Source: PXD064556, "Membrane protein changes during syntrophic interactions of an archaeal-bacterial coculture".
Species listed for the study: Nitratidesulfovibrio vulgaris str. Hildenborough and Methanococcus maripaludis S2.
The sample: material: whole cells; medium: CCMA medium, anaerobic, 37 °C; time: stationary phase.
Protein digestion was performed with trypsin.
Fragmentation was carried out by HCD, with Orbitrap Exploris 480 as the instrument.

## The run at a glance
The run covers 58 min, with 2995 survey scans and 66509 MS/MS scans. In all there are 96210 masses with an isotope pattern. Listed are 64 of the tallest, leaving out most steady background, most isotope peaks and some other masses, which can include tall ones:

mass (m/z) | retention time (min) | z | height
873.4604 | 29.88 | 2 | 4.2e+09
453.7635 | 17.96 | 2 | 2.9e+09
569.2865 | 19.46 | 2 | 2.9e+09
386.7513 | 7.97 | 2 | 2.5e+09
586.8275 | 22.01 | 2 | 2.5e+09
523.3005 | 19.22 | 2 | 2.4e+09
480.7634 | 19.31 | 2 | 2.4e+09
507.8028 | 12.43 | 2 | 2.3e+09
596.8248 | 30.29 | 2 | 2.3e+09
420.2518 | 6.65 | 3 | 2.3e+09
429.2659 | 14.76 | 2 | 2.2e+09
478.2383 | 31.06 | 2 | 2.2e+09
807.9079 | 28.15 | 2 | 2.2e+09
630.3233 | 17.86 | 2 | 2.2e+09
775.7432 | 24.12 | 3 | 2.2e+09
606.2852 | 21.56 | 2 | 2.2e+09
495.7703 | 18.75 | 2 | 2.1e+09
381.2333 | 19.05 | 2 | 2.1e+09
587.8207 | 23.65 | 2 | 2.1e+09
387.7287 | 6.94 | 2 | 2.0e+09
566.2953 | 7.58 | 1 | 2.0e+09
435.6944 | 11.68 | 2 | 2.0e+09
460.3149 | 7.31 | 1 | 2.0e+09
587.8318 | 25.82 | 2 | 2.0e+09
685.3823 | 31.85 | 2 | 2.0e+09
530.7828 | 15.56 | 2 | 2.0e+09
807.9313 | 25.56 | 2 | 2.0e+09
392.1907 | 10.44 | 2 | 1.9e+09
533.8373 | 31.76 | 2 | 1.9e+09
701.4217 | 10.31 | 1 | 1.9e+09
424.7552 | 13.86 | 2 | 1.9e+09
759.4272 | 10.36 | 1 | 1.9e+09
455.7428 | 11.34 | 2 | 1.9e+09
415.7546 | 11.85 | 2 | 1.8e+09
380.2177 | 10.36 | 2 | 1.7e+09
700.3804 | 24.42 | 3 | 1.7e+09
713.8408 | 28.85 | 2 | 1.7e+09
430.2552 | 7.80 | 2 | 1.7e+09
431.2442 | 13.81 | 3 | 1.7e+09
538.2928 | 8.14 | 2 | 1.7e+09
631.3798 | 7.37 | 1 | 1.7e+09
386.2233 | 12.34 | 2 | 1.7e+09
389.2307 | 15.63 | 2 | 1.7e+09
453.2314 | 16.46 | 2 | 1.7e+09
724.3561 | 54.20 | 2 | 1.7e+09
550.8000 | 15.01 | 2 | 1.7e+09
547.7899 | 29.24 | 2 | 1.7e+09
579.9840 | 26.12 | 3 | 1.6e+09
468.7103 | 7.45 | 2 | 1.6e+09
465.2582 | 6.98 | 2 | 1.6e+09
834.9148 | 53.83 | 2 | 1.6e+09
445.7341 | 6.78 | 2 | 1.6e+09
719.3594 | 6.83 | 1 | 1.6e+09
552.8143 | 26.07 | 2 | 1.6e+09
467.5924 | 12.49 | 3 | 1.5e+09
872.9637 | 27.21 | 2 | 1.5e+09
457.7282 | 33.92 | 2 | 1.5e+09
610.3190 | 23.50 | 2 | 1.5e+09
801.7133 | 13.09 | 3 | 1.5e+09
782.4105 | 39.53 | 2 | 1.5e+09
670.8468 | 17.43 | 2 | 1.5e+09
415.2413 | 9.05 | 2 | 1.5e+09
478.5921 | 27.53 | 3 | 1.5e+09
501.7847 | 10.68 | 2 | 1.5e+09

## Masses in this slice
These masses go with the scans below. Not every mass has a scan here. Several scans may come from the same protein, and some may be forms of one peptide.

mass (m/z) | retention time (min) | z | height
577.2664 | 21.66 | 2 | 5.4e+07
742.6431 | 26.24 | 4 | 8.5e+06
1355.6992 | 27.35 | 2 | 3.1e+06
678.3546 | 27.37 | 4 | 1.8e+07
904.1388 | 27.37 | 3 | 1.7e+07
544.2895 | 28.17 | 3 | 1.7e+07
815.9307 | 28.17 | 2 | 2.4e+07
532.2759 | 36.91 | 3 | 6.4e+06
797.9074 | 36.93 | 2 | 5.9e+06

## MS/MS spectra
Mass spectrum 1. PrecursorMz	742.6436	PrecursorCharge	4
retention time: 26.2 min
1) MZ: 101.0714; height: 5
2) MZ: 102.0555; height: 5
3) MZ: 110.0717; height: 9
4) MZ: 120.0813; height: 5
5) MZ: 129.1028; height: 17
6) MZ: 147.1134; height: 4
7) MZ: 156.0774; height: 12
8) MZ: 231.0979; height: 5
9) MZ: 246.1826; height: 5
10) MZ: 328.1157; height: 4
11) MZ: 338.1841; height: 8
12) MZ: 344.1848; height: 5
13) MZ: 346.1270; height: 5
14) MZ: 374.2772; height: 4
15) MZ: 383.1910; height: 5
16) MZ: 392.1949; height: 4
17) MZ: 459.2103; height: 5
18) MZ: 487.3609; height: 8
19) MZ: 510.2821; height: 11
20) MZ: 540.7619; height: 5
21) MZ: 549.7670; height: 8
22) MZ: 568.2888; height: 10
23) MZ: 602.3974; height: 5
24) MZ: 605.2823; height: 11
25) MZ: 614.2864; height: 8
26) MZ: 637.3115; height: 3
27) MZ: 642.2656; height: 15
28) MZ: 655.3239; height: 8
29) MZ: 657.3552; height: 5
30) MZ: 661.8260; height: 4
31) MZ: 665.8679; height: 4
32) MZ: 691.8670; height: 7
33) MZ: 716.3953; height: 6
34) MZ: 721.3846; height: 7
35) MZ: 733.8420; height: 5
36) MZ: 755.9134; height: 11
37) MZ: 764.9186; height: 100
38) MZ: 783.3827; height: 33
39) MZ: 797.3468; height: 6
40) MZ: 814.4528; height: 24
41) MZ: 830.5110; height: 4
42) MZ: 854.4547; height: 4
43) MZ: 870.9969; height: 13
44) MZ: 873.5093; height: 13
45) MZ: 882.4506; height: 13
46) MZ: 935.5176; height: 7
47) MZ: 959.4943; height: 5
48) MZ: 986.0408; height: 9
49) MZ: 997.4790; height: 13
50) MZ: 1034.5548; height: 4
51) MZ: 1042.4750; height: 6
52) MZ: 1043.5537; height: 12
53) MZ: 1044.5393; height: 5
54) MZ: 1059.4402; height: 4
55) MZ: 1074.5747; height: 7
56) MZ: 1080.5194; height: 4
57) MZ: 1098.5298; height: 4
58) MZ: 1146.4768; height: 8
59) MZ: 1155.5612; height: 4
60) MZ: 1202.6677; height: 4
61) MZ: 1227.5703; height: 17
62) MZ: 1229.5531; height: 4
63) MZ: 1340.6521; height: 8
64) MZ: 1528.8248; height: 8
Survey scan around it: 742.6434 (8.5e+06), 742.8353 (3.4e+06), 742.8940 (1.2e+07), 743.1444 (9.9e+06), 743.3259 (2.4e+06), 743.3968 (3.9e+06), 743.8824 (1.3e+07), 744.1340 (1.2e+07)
Peak labels: 147.1134: y1, 246.1826: y2, 374.2772: y3, 487.3609: y4, 1074.5747: y9, 1202.6677: y10, 665.8679: y11^2, 716.3953: y12^2, 1528.8248: y13, 764.9186: y13^2, 510.2821: y13^3, 814.4528: y14^2, 870.9969: y15^2, 935.5176: y16^2, 986.0408: y17^2, 1043.5537: y18^2, 568.2888: b4, 655.3239: b5, 783.3827: b6, 392.1949: b6^2, 882.4506: b7, 997.4790: b8, 1098.5298: b9, 549.7670: b9^2, 1227.5703: b10, 614.2864: b10^2, 1340.6521: b11, 129.1028: y1-H2O, 657.3552: y11-NH3^2, 755.9134: y13-H2O^2, 1034.5548: y18-H2O^2, 637.3115: b5-H2O, 383.1910: b6-H2O^2, 1080.5194: b9-H2O, 540.7619: b9-H2O^2, 605.2823: b10-H2O^2, 661.8260: b11-H2O^2, 854.4547: a7, 231.0979: internal TE, 328.1157: internal DTE-H2O, 344.1848: internal TEL, 346.1270: internal DTE, 459.2103: internal DTEL, 101.0714: Q immonium, 102.0555: E immonium, 120.0813: F immonium
Candidates:
* TRYFSQVDTELVPTQKEDEVDLKVK - 0.99
Protein: Outer membrane protein assembly factor BamA (bamA, Q729H8, Nitratidesulfovibrio vulgaris)

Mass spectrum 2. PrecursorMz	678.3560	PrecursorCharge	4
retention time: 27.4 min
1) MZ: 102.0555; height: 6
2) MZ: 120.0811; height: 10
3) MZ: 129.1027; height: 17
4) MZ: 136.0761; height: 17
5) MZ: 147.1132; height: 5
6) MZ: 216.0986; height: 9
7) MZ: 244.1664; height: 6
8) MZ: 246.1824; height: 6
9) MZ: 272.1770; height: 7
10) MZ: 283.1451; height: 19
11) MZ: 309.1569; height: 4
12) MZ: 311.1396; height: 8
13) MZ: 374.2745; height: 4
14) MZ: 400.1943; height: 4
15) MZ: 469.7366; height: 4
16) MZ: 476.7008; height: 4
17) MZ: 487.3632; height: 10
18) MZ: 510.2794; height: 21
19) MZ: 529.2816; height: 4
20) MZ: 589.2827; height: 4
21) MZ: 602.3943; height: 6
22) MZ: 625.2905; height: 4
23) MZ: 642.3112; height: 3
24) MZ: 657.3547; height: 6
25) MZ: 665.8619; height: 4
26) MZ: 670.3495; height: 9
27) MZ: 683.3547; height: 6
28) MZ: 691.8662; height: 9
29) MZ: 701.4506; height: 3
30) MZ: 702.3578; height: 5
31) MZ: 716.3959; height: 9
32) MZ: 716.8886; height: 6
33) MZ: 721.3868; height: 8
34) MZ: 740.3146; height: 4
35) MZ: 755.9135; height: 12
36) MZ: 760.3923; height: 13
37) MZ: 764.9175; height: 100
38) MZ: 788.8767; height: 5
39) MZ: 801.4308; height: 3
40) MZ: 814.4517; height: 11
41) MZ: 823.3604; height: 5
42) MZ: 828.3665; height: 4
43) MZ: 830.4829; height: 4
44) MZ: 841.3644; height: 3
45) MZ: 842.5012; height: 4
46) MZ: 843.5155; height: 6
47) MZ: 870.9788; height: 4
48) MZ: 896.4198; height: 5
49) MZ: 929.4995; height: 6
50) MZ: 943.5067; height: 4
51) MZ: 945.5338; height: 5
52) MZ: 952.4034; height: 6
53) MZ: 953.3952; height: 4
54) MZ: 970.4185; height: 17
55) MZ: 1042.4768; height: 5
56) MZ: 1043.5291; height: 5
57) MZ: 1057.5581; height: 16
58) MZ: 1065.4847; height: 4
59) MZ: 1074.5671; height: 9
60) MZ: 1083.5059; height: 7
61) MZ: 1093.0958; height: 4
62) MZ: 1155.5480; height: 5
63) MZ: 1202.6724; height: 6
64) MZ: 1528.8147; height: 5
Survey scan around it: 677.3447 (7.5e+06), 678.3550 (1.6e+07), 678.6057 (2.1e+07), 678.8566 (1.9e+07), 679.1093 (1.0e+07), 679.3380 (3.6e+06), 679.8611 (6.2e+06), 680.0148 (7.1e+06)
Relative to scan 1, this peptide measures about 257.15 Da lighter. Recurring here: that scan's y10, y11^2, y12^2, y13, y13^2, y13^3, y14^2 and y15^2. Shifted by that mass: scan 1's b4 to 311.1396 (b2 here), b7 to 625.2905 (b5 here), b8 to 740.3146 (b6 here), b9 to 841.3644 (b7 here), b10 to 970.4185 (b8 here).
Peak labels: 147.1132: y1, 246.1824: y2, 374.2745: y3, 487.3632: y4, 602.3943: y5, 701.4506: y6, 830.4829: y7, 945.5338: y8, 1074.5671: y9, 1202.6724: y10, 665.8619: y11^2, 716.3959: y12^2, 1528.8147: y13, 764.9175: y13^2, 510.2794: y13^3, 814.4517: y14^2, 870.9788: y15^2, 1043.5291: y18^2, 1093.0958: y19^2, 311.1396: b2, 625.2905: b5, 740.3146: b6, 841.3644: b7, 970.4185: b8, 1083.5059: b9, 129.1027: y1-H2O, 1057.5581: y9-NH3, 529.2816: y9-NH3^2, 657.3547: y11-NH3^2, 755.9135: y13-H2O^2, 823.3604: b7-H2O, 952.4034: b8-H2O, 953.3952: b8-NH3, 1065.4847: b9-H2O, 283.1451: a2, 216.0986: internal SQ, 102.0555: E immonium, 120.0811: F immonium, 136.0761: Y immonium
Candidates:
* YFSQVDTELVPTQKEDEVDLKVK - 0.99
Protein: Outer membrane protein assembly factor BamA (bamA, Q729H8, Nitratidesulfovibrio vulgaris)

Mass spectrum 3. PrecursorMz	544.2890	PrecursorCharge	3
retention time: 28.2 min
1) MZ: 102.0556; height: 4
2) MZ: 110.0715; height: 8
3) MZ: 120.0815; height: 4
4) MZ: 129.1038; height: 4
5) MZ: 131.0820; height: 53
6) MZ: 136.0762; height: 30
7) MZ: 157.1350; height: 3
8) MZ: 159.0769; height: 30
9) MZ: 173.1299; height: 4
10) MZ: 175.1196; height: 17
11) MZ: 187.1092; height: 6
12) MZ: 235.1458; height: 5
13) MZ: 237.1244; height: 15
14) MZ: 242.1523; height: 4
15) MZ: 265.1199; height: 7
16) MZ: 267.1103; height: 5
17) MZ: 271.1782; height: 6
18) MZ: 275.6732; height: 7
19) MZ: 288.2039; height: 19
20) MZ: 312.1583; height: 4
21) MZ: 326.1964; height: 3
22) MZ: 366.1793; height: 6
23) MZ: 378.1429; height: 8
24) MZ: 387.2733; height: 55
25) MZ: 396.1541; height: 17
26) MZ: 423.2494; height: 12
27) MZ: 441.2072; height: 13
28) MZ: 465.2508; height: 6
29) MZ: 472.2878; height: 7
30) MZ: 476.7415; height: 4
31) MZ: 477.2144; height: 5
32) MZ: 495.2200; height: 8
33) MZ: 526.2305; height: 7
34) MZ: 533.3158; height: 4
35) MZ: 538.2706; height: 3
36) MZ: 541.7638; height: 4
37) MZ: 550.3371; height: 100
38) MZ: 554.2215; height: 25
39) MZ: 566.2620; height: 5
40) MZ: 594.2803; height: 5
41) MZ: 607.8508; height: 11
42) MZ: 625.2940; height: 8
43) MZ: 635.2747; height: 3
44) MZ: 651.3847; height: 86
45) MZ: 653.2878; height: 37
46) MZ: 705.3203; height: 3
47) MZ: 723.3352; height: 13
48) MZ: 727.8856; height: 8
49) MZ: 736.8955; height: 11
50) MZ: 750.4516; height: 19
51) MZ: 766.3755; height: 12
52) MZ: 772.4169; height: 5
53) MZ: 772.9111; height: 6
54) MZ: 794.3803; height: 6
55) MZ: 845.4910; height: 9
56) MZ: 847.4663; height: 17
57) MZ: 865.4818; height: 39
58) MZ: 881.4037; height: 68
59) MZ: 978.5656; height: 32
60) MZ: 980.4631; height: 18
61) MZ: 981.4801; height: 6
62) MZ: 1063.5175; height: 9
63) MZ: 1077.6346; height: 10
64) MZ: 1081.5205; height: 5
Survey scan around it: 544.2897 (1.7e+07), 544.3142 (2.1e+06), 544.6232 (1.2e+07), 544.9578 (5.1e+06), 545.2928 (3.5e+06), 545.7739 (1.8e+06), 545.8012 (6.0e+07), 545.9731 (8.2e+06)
Peak labels: 175.1196: y1, 288.2039: y2, 387.2733: y3, 550.3371: y4, 275.6732: y4^2, 651.3847: y5, 326.1964: y5^2, 750.4516: y6, 865.4818: y7, 978.5656: y8, 1077.6346: y9, 607.8508: y10^2, 736.8955: y12^2, 772.4169: y13^2, 159.0769: b2, 554.2215: b5, 653.2878: b6, 766.3755: b7, 881.4037: b8, 441.2072: b8^2, 980.4631: b9, 1081.5205: b10, 271.1782: y2-NH3, 533.3158: y4-NH3, 847.4663: y7-H2O, 727.8856: y12-H2O^2, 635.2747: b6-H2O, 1063.5175: b10-H2O, 131.0820: a2, 526.2305: a5, 625.2940: a6, 237.1244: internal TY-CO, 265.1199: internal TY, 267.1103: internal EH, 366.1793: internal EHV, 378.1429: internal EEH-H2O, 396.1541: internal EEH, 465.2508: internal HVID, 495.2200: internal EEHV, 102.0556: E immonium, 110.0715: H immonium, 136.0762: Y immonium
Candidates:
* SAEEHVIDVTYVIR - 0.99
Protein: Outer membrane protein assembly factor BamA (bamA, Q729H8, Nitratidesulfovibrio vulgaris)

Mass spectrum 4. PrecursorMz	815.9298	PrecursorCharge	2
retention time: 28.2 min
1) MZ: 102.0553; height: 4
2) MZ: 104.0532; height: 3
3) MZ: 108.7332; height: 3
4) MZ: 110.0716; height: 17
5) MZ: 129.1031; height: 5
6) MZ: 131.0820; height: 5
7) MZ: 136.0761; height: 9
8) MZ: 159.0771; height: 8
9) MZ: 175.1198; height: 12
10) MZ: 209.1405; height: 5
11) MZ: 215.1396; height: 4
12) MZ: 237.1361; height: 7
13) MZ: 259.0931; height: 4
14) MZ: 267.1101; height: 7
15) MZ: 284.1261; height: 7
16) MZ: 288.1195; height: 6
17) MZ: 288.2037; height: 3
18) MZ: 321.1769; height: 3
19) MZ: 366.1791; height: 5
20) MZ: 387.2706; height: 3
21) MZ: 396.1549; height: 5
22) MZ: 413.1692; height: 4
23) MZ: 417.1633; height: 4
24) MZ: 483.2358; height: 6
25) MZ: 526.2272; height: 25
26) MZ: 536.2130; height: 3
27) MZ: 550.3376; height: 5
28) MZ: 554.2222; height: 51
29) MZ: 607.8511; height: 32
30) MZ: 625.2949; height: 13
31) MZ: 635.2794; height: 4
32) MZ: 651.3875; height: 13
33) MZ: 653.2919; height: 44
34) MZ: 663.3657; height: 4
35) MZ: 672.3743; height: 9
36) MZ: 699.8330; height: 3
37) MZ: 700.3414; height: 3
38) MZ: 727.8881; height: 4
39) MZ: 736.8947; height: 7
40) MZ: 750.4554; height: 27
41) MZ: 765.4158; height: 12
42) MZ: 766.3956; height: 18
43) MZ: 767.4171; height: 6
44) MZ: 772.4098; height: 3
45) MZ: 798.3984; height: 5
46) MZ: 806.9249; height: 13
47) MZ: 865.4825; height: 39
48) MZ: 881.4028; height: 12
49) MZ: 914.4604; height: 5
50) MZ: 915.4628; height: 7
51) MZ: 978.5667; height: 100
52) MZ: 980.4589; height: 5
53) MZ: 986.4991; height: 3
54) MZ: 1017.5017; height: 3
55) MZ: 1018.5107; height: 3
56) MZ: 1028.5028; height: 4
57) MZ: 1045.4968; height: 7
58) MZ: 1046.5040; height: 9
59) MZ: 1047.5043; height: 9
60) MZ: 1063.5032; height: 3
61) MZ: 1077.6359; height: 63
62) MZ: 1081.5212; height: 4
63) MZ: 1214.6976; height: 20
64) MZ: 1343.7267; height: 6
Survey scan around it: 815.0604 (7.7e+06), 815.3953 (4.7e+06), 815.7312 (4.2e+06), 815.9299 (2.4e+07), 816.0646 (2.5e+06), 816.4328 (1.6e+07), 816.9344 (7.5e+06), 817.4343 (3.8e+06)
Same neutral mass as scan 3, at another charge and at about the same time. Recurring here: that scan's y5, y6, y7, y8, y9, y10^2, y12^2 and y13^2.
Peak labels: 175.1198: y1, 288.2037: y2, 387.2706: y3, 550.3376: y4, 651.3875: y5, 750.4554: y6, 865.4825: y7, 978.5667: y8, 1077.6359: y9, 1214.6976: y10, 607.8511: y10^2, 1343.7267: y11, 672.3743: y11^2, 736.8947: y12^2, 772.4098: y13^2, 159.0771: b2, 288.1195: b3, 417.1633: b4, 554.2222: b5, 653.2919: b6, 881.4028: b8, 1081.5212: b10, 663.3657: y11-H2O^2, 727.8881: y12-H2O^2, 536.2130: b5-H2O, 635.2794: b6-H2O, 1063.5032: b10-H2O, 131.0820: a2, 526.2272: a5, 625.2949: a6, 806.9249: precursor-H2O^2, 209.1405: internal HV-CO, 237.1361: internal HV, 259.0931: internal EE, 267.1101: internal EH, 366.1791: internal EHV, 396.1549: internal EEH, 102.0553: E immonium, 110.0716: H immonium, 136.0761: Y immonium
Candidates:
* SAEEHVIDVTYVIR - 0.99
Protein: Outer membrane protein assembly factor BamA (bamA, Q729H8, Nitratidesulfovibrio vulgaris)
Further peaks fit a co-eluting peptide: EISGRLEEMPGEEGYPAYLSSK, 3+, precursor 814.73. Ions: 321.1769: y3, 765.4158: y7, 914.4604: b8, 1045.4968: b9

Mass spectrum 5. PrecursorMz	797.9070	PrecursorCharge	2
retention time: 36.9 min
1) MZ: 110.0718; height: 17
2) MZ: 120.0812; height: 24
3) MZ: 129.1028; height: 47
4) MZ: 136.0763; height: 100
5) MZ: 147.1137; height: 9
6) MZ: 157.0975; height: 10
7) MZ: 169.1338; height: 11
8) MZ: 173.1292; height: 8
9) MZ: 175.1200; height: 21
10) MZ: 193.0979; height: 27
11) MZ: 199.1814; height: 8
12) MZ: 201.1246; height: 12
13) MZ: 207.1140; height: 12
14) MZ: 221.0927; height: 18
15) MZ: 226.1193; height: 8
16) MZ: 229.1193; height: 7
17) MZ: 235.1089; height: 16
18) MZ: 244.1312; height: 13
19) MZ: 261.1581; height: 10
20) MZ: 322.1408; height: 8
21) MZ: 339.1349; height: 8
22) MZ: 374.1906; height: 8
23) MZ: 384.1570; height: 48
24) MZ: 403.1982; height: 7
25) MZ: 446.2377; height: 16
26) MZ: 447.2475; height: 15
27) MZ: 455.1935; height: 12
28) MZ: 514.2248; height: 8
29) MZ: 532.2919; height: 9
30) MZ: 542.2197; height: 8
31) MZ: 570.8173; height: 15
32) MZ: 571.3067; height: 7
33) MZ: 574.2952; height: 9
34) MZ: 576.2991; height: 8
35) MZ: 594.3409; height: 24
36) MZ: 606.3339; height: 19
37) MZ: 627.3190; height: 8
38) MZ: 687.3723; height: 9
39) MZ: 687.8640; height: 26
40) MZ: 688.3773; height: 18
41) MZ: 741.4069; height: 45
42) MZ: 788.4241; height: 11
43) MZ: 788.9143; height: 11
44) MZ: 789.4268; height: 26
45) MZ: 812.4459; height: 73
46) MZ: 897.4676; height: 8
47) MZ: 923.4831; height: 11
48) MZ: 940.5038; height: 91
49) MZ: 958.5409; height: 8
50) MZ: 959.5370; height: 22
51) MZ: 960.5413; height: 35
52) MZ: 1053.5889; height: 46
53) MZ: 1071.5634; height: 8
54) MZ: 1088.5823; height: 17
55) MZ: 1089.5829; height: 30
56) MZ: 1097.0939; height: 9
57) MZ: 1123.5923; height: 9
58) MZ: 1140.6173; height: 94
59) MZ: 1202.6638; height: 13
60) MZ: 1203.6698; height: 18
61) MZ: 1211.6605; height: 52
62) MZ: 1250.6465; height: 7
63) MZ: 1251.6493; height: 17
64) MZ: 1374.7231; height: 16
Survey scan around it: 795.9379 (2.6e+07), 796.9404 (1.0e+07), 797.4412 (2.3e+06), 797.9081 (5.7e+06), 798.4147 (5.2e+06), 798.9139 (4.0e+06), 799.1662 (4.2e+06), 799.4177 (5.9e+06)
Peak labels: 175.1200: y1, 594.3409: y5, 741.4069: y6, 812.4459: y7, 940.5038: y8, 1053.5889: y9, 1140.6173: y10, 570.8173: y10^2, 1211.6605: y11, 606.3339: y11^2, 1374.7231: y12, 687.8640: y12^2, 221.0927: b2, 384.1570: b3, 455.1935: b4, 923.4831: y8-NH3, 1123.5923: y10-NH3, 193.0979: a2, 173.1292: internal SL-CO, 201.1246: internal SL, 207.1140: internal YA-CO, 235.1089: internal YA, 322.1408: internal YAS, 120.0812: F immonium, 136.0763: Y immonium
Candidates:
* GYYASLQAFFSGKR - 0.99
Protein: Outer membrane protein assembly factor BamA (bamA, Q729H8, Nitratidesulfovibrio vulgaris)

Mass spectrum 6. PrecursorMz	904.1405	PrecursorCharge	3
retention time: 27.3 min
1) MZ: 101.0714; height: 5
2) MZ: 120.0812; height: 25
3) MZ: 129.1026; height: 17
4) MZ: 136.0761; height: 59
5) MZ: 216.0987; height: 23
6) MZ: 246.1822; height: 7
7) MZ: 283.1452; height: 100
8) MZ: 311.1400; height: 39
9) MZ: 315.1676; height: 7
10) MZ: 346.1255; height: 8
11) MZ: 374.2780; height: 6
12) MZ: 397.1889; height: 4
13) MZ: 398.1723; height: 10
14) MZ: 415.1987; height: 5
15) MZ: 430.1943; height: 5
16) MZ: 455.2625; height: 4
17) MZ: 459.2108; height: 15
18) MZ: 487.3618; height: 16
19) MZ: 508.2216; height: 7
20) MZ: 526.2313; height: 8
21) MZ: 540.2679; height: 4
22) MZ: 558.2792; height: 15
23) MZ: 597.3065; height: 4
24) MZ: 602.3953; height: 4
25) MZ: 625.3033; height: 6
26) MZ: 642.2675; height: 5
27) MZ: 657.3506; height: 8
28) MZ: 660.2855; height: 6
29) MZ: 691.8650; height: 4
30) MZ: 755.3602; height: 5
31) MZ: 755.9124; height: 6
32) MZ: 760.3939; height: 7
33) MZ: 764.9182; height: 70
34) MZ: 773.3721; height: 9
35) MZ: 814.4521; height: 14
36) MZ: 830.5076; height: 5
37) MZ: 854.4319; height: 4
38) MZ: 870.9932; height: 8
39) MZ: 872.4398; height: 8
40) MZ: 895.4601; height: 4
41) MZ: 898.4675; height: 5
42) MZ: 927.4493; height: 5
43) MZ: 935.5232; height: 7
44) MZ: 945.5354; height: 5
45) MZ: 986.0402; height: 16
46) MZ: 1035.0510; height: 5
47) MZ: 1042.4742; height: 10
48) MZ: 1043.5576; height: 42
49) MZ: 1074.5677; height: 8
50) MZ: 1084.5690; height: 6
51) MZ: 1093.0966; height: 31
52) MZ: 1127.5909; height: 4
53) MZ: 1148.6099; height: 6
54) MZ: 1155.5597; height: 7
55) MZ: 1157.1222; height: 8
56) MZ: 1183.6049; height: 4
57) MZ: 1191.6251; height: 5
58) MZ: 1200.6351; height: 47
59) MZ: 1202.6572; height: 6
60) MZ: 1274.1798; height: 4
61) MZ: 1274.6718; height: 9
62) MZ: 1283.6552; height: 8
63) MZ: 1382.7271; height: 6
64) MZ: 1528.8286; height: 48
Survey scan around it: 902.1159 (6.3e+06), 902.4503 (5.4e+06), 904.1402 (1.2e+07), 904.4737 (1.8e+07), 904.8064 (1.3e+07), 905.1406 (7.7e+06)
Same neutral mass as scan 2, at another charge and at about the same time. Shared peaks include that scan's y8, y9, y10, y13, y13^2, y14^2, y15^2 and y19^2.
Peak labels: 246.1822: y2, 374.2780: y3, 487.3618: y4, 602.3953: y5, 830.5076: y7, 945.5354: y8, 1074.5677: y9, 1202.6572: y10, 1528.8286: y13, 764.9182: y13^2, 814.4521: y14^2, 870.9932: y15^2, 935.5232: y16^2, 986.0402: y17^2, 1043.5576: y18^2, 1093.0966: y19^2, 1157.1222: y20^2, 1200.6351: y21^2, 1274.1798: y22^2, 311.1400: b2, 398.1723: b3, 526.2313: b4, 625.3033: b5, 129.1026: y1-H2O, 657.3506: y11-NH3^2, 755.9124: y13-H2O^2, 1035.0510: y18-NH3^2, 1084.5690: y19-NH3^2, 1148.6099: y20-NH3^2, 1191.6251: y21-H2O^2, 508.2216: b4-H2O, 283.1452: a2, 597.3065: a5, 898.4675: precursor-NH3^3, 216.0987: internal SQ, 315.1676: internal SQV, 346.1255: internal DTE, 430.1943: internal SQVD, 455.2625: internal PTQK, 459.2108: internal DTEL, 101.0714: Q immonium, 120.0812: F immonium, 136.0761: Y immonium, 1274.6718: y22^2 iso1
Candidates:
* YFSQVDTELVPTQKEDEVDLKVK - 0.99
Protein: Outer membrane protein assembly factor BamA (bamA, Q729H8, Nitratidesulfovibrio vulgaris)

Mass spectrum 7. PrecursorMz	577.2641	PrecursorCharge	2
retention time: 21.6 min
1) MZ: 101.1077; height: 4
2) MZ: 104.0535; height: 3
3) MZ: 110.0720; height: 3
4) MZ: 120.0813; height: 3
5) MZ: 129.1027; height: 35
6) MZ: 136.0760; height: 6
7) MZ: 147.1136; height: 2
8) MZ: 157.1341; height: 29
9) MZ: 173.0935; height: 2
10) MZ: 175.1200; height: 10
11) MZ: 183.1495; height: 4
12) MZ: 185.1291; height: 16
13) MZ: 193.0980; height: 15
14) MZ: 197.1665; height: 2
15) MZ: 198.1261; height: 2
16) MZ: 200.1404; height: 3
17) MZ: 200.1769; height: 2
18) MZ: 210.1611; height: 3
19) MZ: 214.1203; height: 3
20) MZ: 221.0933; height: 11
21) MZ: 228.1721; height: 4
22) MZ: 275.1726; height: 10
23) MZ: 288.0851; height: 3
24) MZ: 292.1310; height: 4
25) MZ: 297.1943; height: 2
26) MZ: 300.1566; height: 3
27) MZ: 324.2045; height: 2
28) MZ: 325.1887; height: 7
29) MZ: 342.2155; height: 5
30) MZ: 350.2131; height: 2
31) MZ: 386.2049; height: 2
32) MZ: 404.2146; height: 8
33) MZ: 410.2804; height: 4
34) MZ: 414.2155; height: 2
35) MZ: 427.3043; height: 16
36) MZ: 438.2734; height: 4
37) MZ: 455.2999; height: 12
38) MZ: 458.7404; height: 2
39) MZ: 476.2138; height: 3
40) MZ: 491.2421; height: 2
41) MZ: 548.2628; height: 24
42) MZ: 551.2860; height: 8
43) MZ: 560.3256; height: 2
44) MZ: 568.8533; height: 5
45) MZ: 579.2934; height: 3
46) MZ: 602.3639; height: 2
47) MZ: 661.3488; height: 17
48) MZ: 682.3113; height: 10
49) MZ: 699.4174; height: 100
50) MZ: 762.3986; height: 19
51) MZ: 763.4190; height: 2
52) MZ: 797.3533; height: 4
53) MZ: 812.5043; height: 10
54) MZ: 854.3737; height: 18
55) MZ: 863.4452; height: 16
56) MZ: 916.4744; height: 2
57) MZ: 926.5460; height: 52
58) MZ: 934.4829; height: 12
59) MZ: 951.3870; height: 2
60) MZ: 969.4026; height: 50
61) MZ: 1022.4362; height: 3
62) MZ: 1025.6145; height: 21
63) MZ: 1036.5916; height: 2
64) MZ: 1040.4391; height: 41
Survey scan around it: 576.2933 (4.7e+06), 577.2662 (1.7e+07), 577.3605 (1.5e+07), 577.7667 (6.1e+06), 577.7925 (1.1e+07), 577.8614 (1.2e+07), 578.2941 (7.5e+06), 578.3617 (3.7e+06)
Peak labels: 147.1136: y1, 275.1726: y3, 404.2146: y4, 551.2860: y5, 797.3533: y7, 854.3737: y8, 969.4026: y9, 1040.4391: y10, 185.1291: b2, 300.1566: b3, 129.1027: y1-H2O, 200.1404: y2-H2O, 386.2049: y4-H2O, 951.3870: y9-H2O, 1022.4362: y10-H2O, 157.1341: a2, 288.0851: internal DGD, 101.1077: K immonium, 104.0535: M immonium, 120.0813: F immonium
Candidates:
* IADGDMFEGAK - 0.99
Protein: Outer membrane protein assembly factor BamA (bamA, Q729H8, Nitratidesulfovibrio vulgaris)
Further peaks fit a co-eluting peptide: KVNIPSLQVR, 2+, precursor 577.36. Ions: 175.1200: y1, 228.1721: b2, 342.2155: b3, 455.2999: b4, 602.3639: y5, 699.4174: y6, 812.5043: y7, 926.5460: y8, 1025.6145: y9

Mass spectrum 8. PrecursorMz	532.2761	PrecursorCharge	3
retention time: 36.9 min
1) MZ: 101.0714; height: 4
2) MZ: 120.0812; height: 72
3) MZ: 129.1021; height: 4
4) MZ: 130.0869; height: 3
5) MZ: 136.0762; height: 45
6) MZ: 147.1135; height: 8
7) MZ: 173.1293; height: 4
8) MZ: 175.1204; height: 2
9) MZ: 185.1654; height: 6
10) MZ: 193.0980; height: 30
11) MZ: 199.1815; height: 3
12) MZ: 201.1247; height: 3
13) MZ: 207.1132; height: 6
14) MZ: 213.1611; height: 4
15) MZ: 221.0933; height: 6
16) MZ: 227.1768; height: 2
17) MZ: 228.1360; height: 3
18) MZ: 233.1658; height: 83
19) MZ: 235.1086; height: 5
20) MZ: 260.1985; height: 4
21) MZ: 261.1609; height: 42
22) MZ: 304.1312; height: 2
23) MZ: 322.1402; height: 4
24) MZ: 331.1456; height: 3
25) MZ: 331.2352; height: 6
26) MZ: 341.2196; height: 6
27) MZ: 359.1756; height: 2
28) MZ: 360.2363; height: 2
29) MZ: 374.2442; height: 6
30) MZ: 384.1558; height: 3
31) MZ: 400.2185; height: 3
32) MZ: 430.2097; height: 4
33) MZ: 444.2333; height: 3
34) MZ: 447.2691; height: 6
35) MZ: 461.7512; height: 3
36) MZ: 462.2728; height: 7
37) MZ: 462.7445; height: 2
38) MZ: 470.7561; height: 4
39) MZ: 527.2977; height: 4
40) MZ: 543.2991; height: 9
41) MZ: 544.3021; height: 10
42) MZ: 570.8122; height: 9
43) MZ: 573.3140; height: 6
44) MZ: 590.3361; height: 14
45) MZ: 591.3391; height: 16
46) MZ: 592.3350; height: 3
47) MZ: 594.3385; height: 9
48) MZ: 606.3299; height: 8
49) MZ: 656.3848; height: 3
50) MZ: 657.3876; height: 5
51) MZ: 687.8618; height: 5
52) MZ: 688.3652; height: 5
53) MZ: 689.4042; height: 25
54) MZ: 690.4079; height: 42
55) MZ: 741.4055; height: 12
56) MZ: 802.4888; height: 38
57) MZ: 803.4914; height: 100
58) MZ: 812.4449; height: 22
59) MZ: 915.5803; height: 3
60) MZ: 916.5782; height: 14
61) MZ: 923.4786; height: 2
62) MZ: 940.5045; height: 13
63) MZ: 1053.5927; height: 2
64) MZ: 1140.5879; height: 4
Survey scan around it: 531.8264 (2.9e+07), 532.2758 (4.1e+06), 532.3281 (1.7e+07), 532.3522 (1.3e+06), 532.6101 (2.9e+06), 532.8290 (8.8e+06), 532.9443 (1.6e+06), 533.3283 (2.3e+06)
Same neutral mass as scan 5, at another charge and at about the same time. Recurring here: scan 5's y5, y6, y7, y8, y9, y10^2, y11^2 and y12^2.
Peak labels: 175.1204: y1, 360.2363: y3, 447.2691: y4, 594.3385: y5, 741.4055: y6, 812.4449: y7, 940.5045: y8, 470.7561: y8^2, 1053.5927: y9, 527.2977: y9^2, 570.8122: y10^2, 606.3299: y11^2, 687.8618: y12^2, 221.0933: b2, 384.1558: b3, 923.4786: y8-NH3, 461.7512: y8-H2O^2, 193.0980: a2, 304.1312: internal YAS-H2O, 322.1402: internal YAS, 400.2185: internal ASLQ, 101.0714: Q immonium, 120.0812: F immonium, 136.0762: Y immonium, 688.3652: y12^2 iso1
Candidates:
* GYYASLQAFFSGKR - 0.99
Protein: Outer membrane protein assembly factor BamA (bamA, Q729H8, Nitratidesulfovibrio vulgaris)
Further peaks fit a co-eluting peptide: FLLVQMAIK, 2+, precursor 531.83. Ions: 147.1135: y1, 260.1985: y2, 261.1609: b2, 331.2352: y3, 374.2442: b3, 462.2728: y4, 590.3361: y5, 689.4042: y6, 802.4888: y7

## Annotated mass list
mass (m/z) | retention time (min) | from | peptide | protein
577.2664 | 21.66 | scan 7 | IADGDMFEGAK | bamA
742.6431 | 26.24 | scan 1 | TRYFSQVDTELVPTQKEDEVDLKVK | bamA
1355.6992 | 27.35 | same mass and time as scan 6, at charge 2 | YFSQVDTELVPTQKEDEVDLKVK | bamA
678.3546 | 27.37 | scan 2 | YFSQVDTELVPTQKEDEVDLKVK | bamA
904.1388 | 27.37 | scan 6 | YFSQVDTELVPTQKEDEVDLKVK | bamA
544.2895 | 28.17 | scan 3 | SAEEHVIDVTYVIR | bamA
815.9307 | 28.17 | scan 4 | SAEEHVIDVTYVIR | bamA
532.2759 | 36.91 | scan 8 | GYYASLQAFFSGKR | bamA
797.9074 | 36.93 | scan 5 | GYYASLQAFFSGKR | bamA

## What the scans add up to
- Scans 1, 2, 3, 4, 5, 6, 7 and 8: 5 peptides of Outer membrane protein assembly factor BamA (bamA, Q729H8, Nitratidesulfovibrio vulgaris). These scans cover residues 368-381, 410-420, 431-455 and 491-504 of its 791 residues.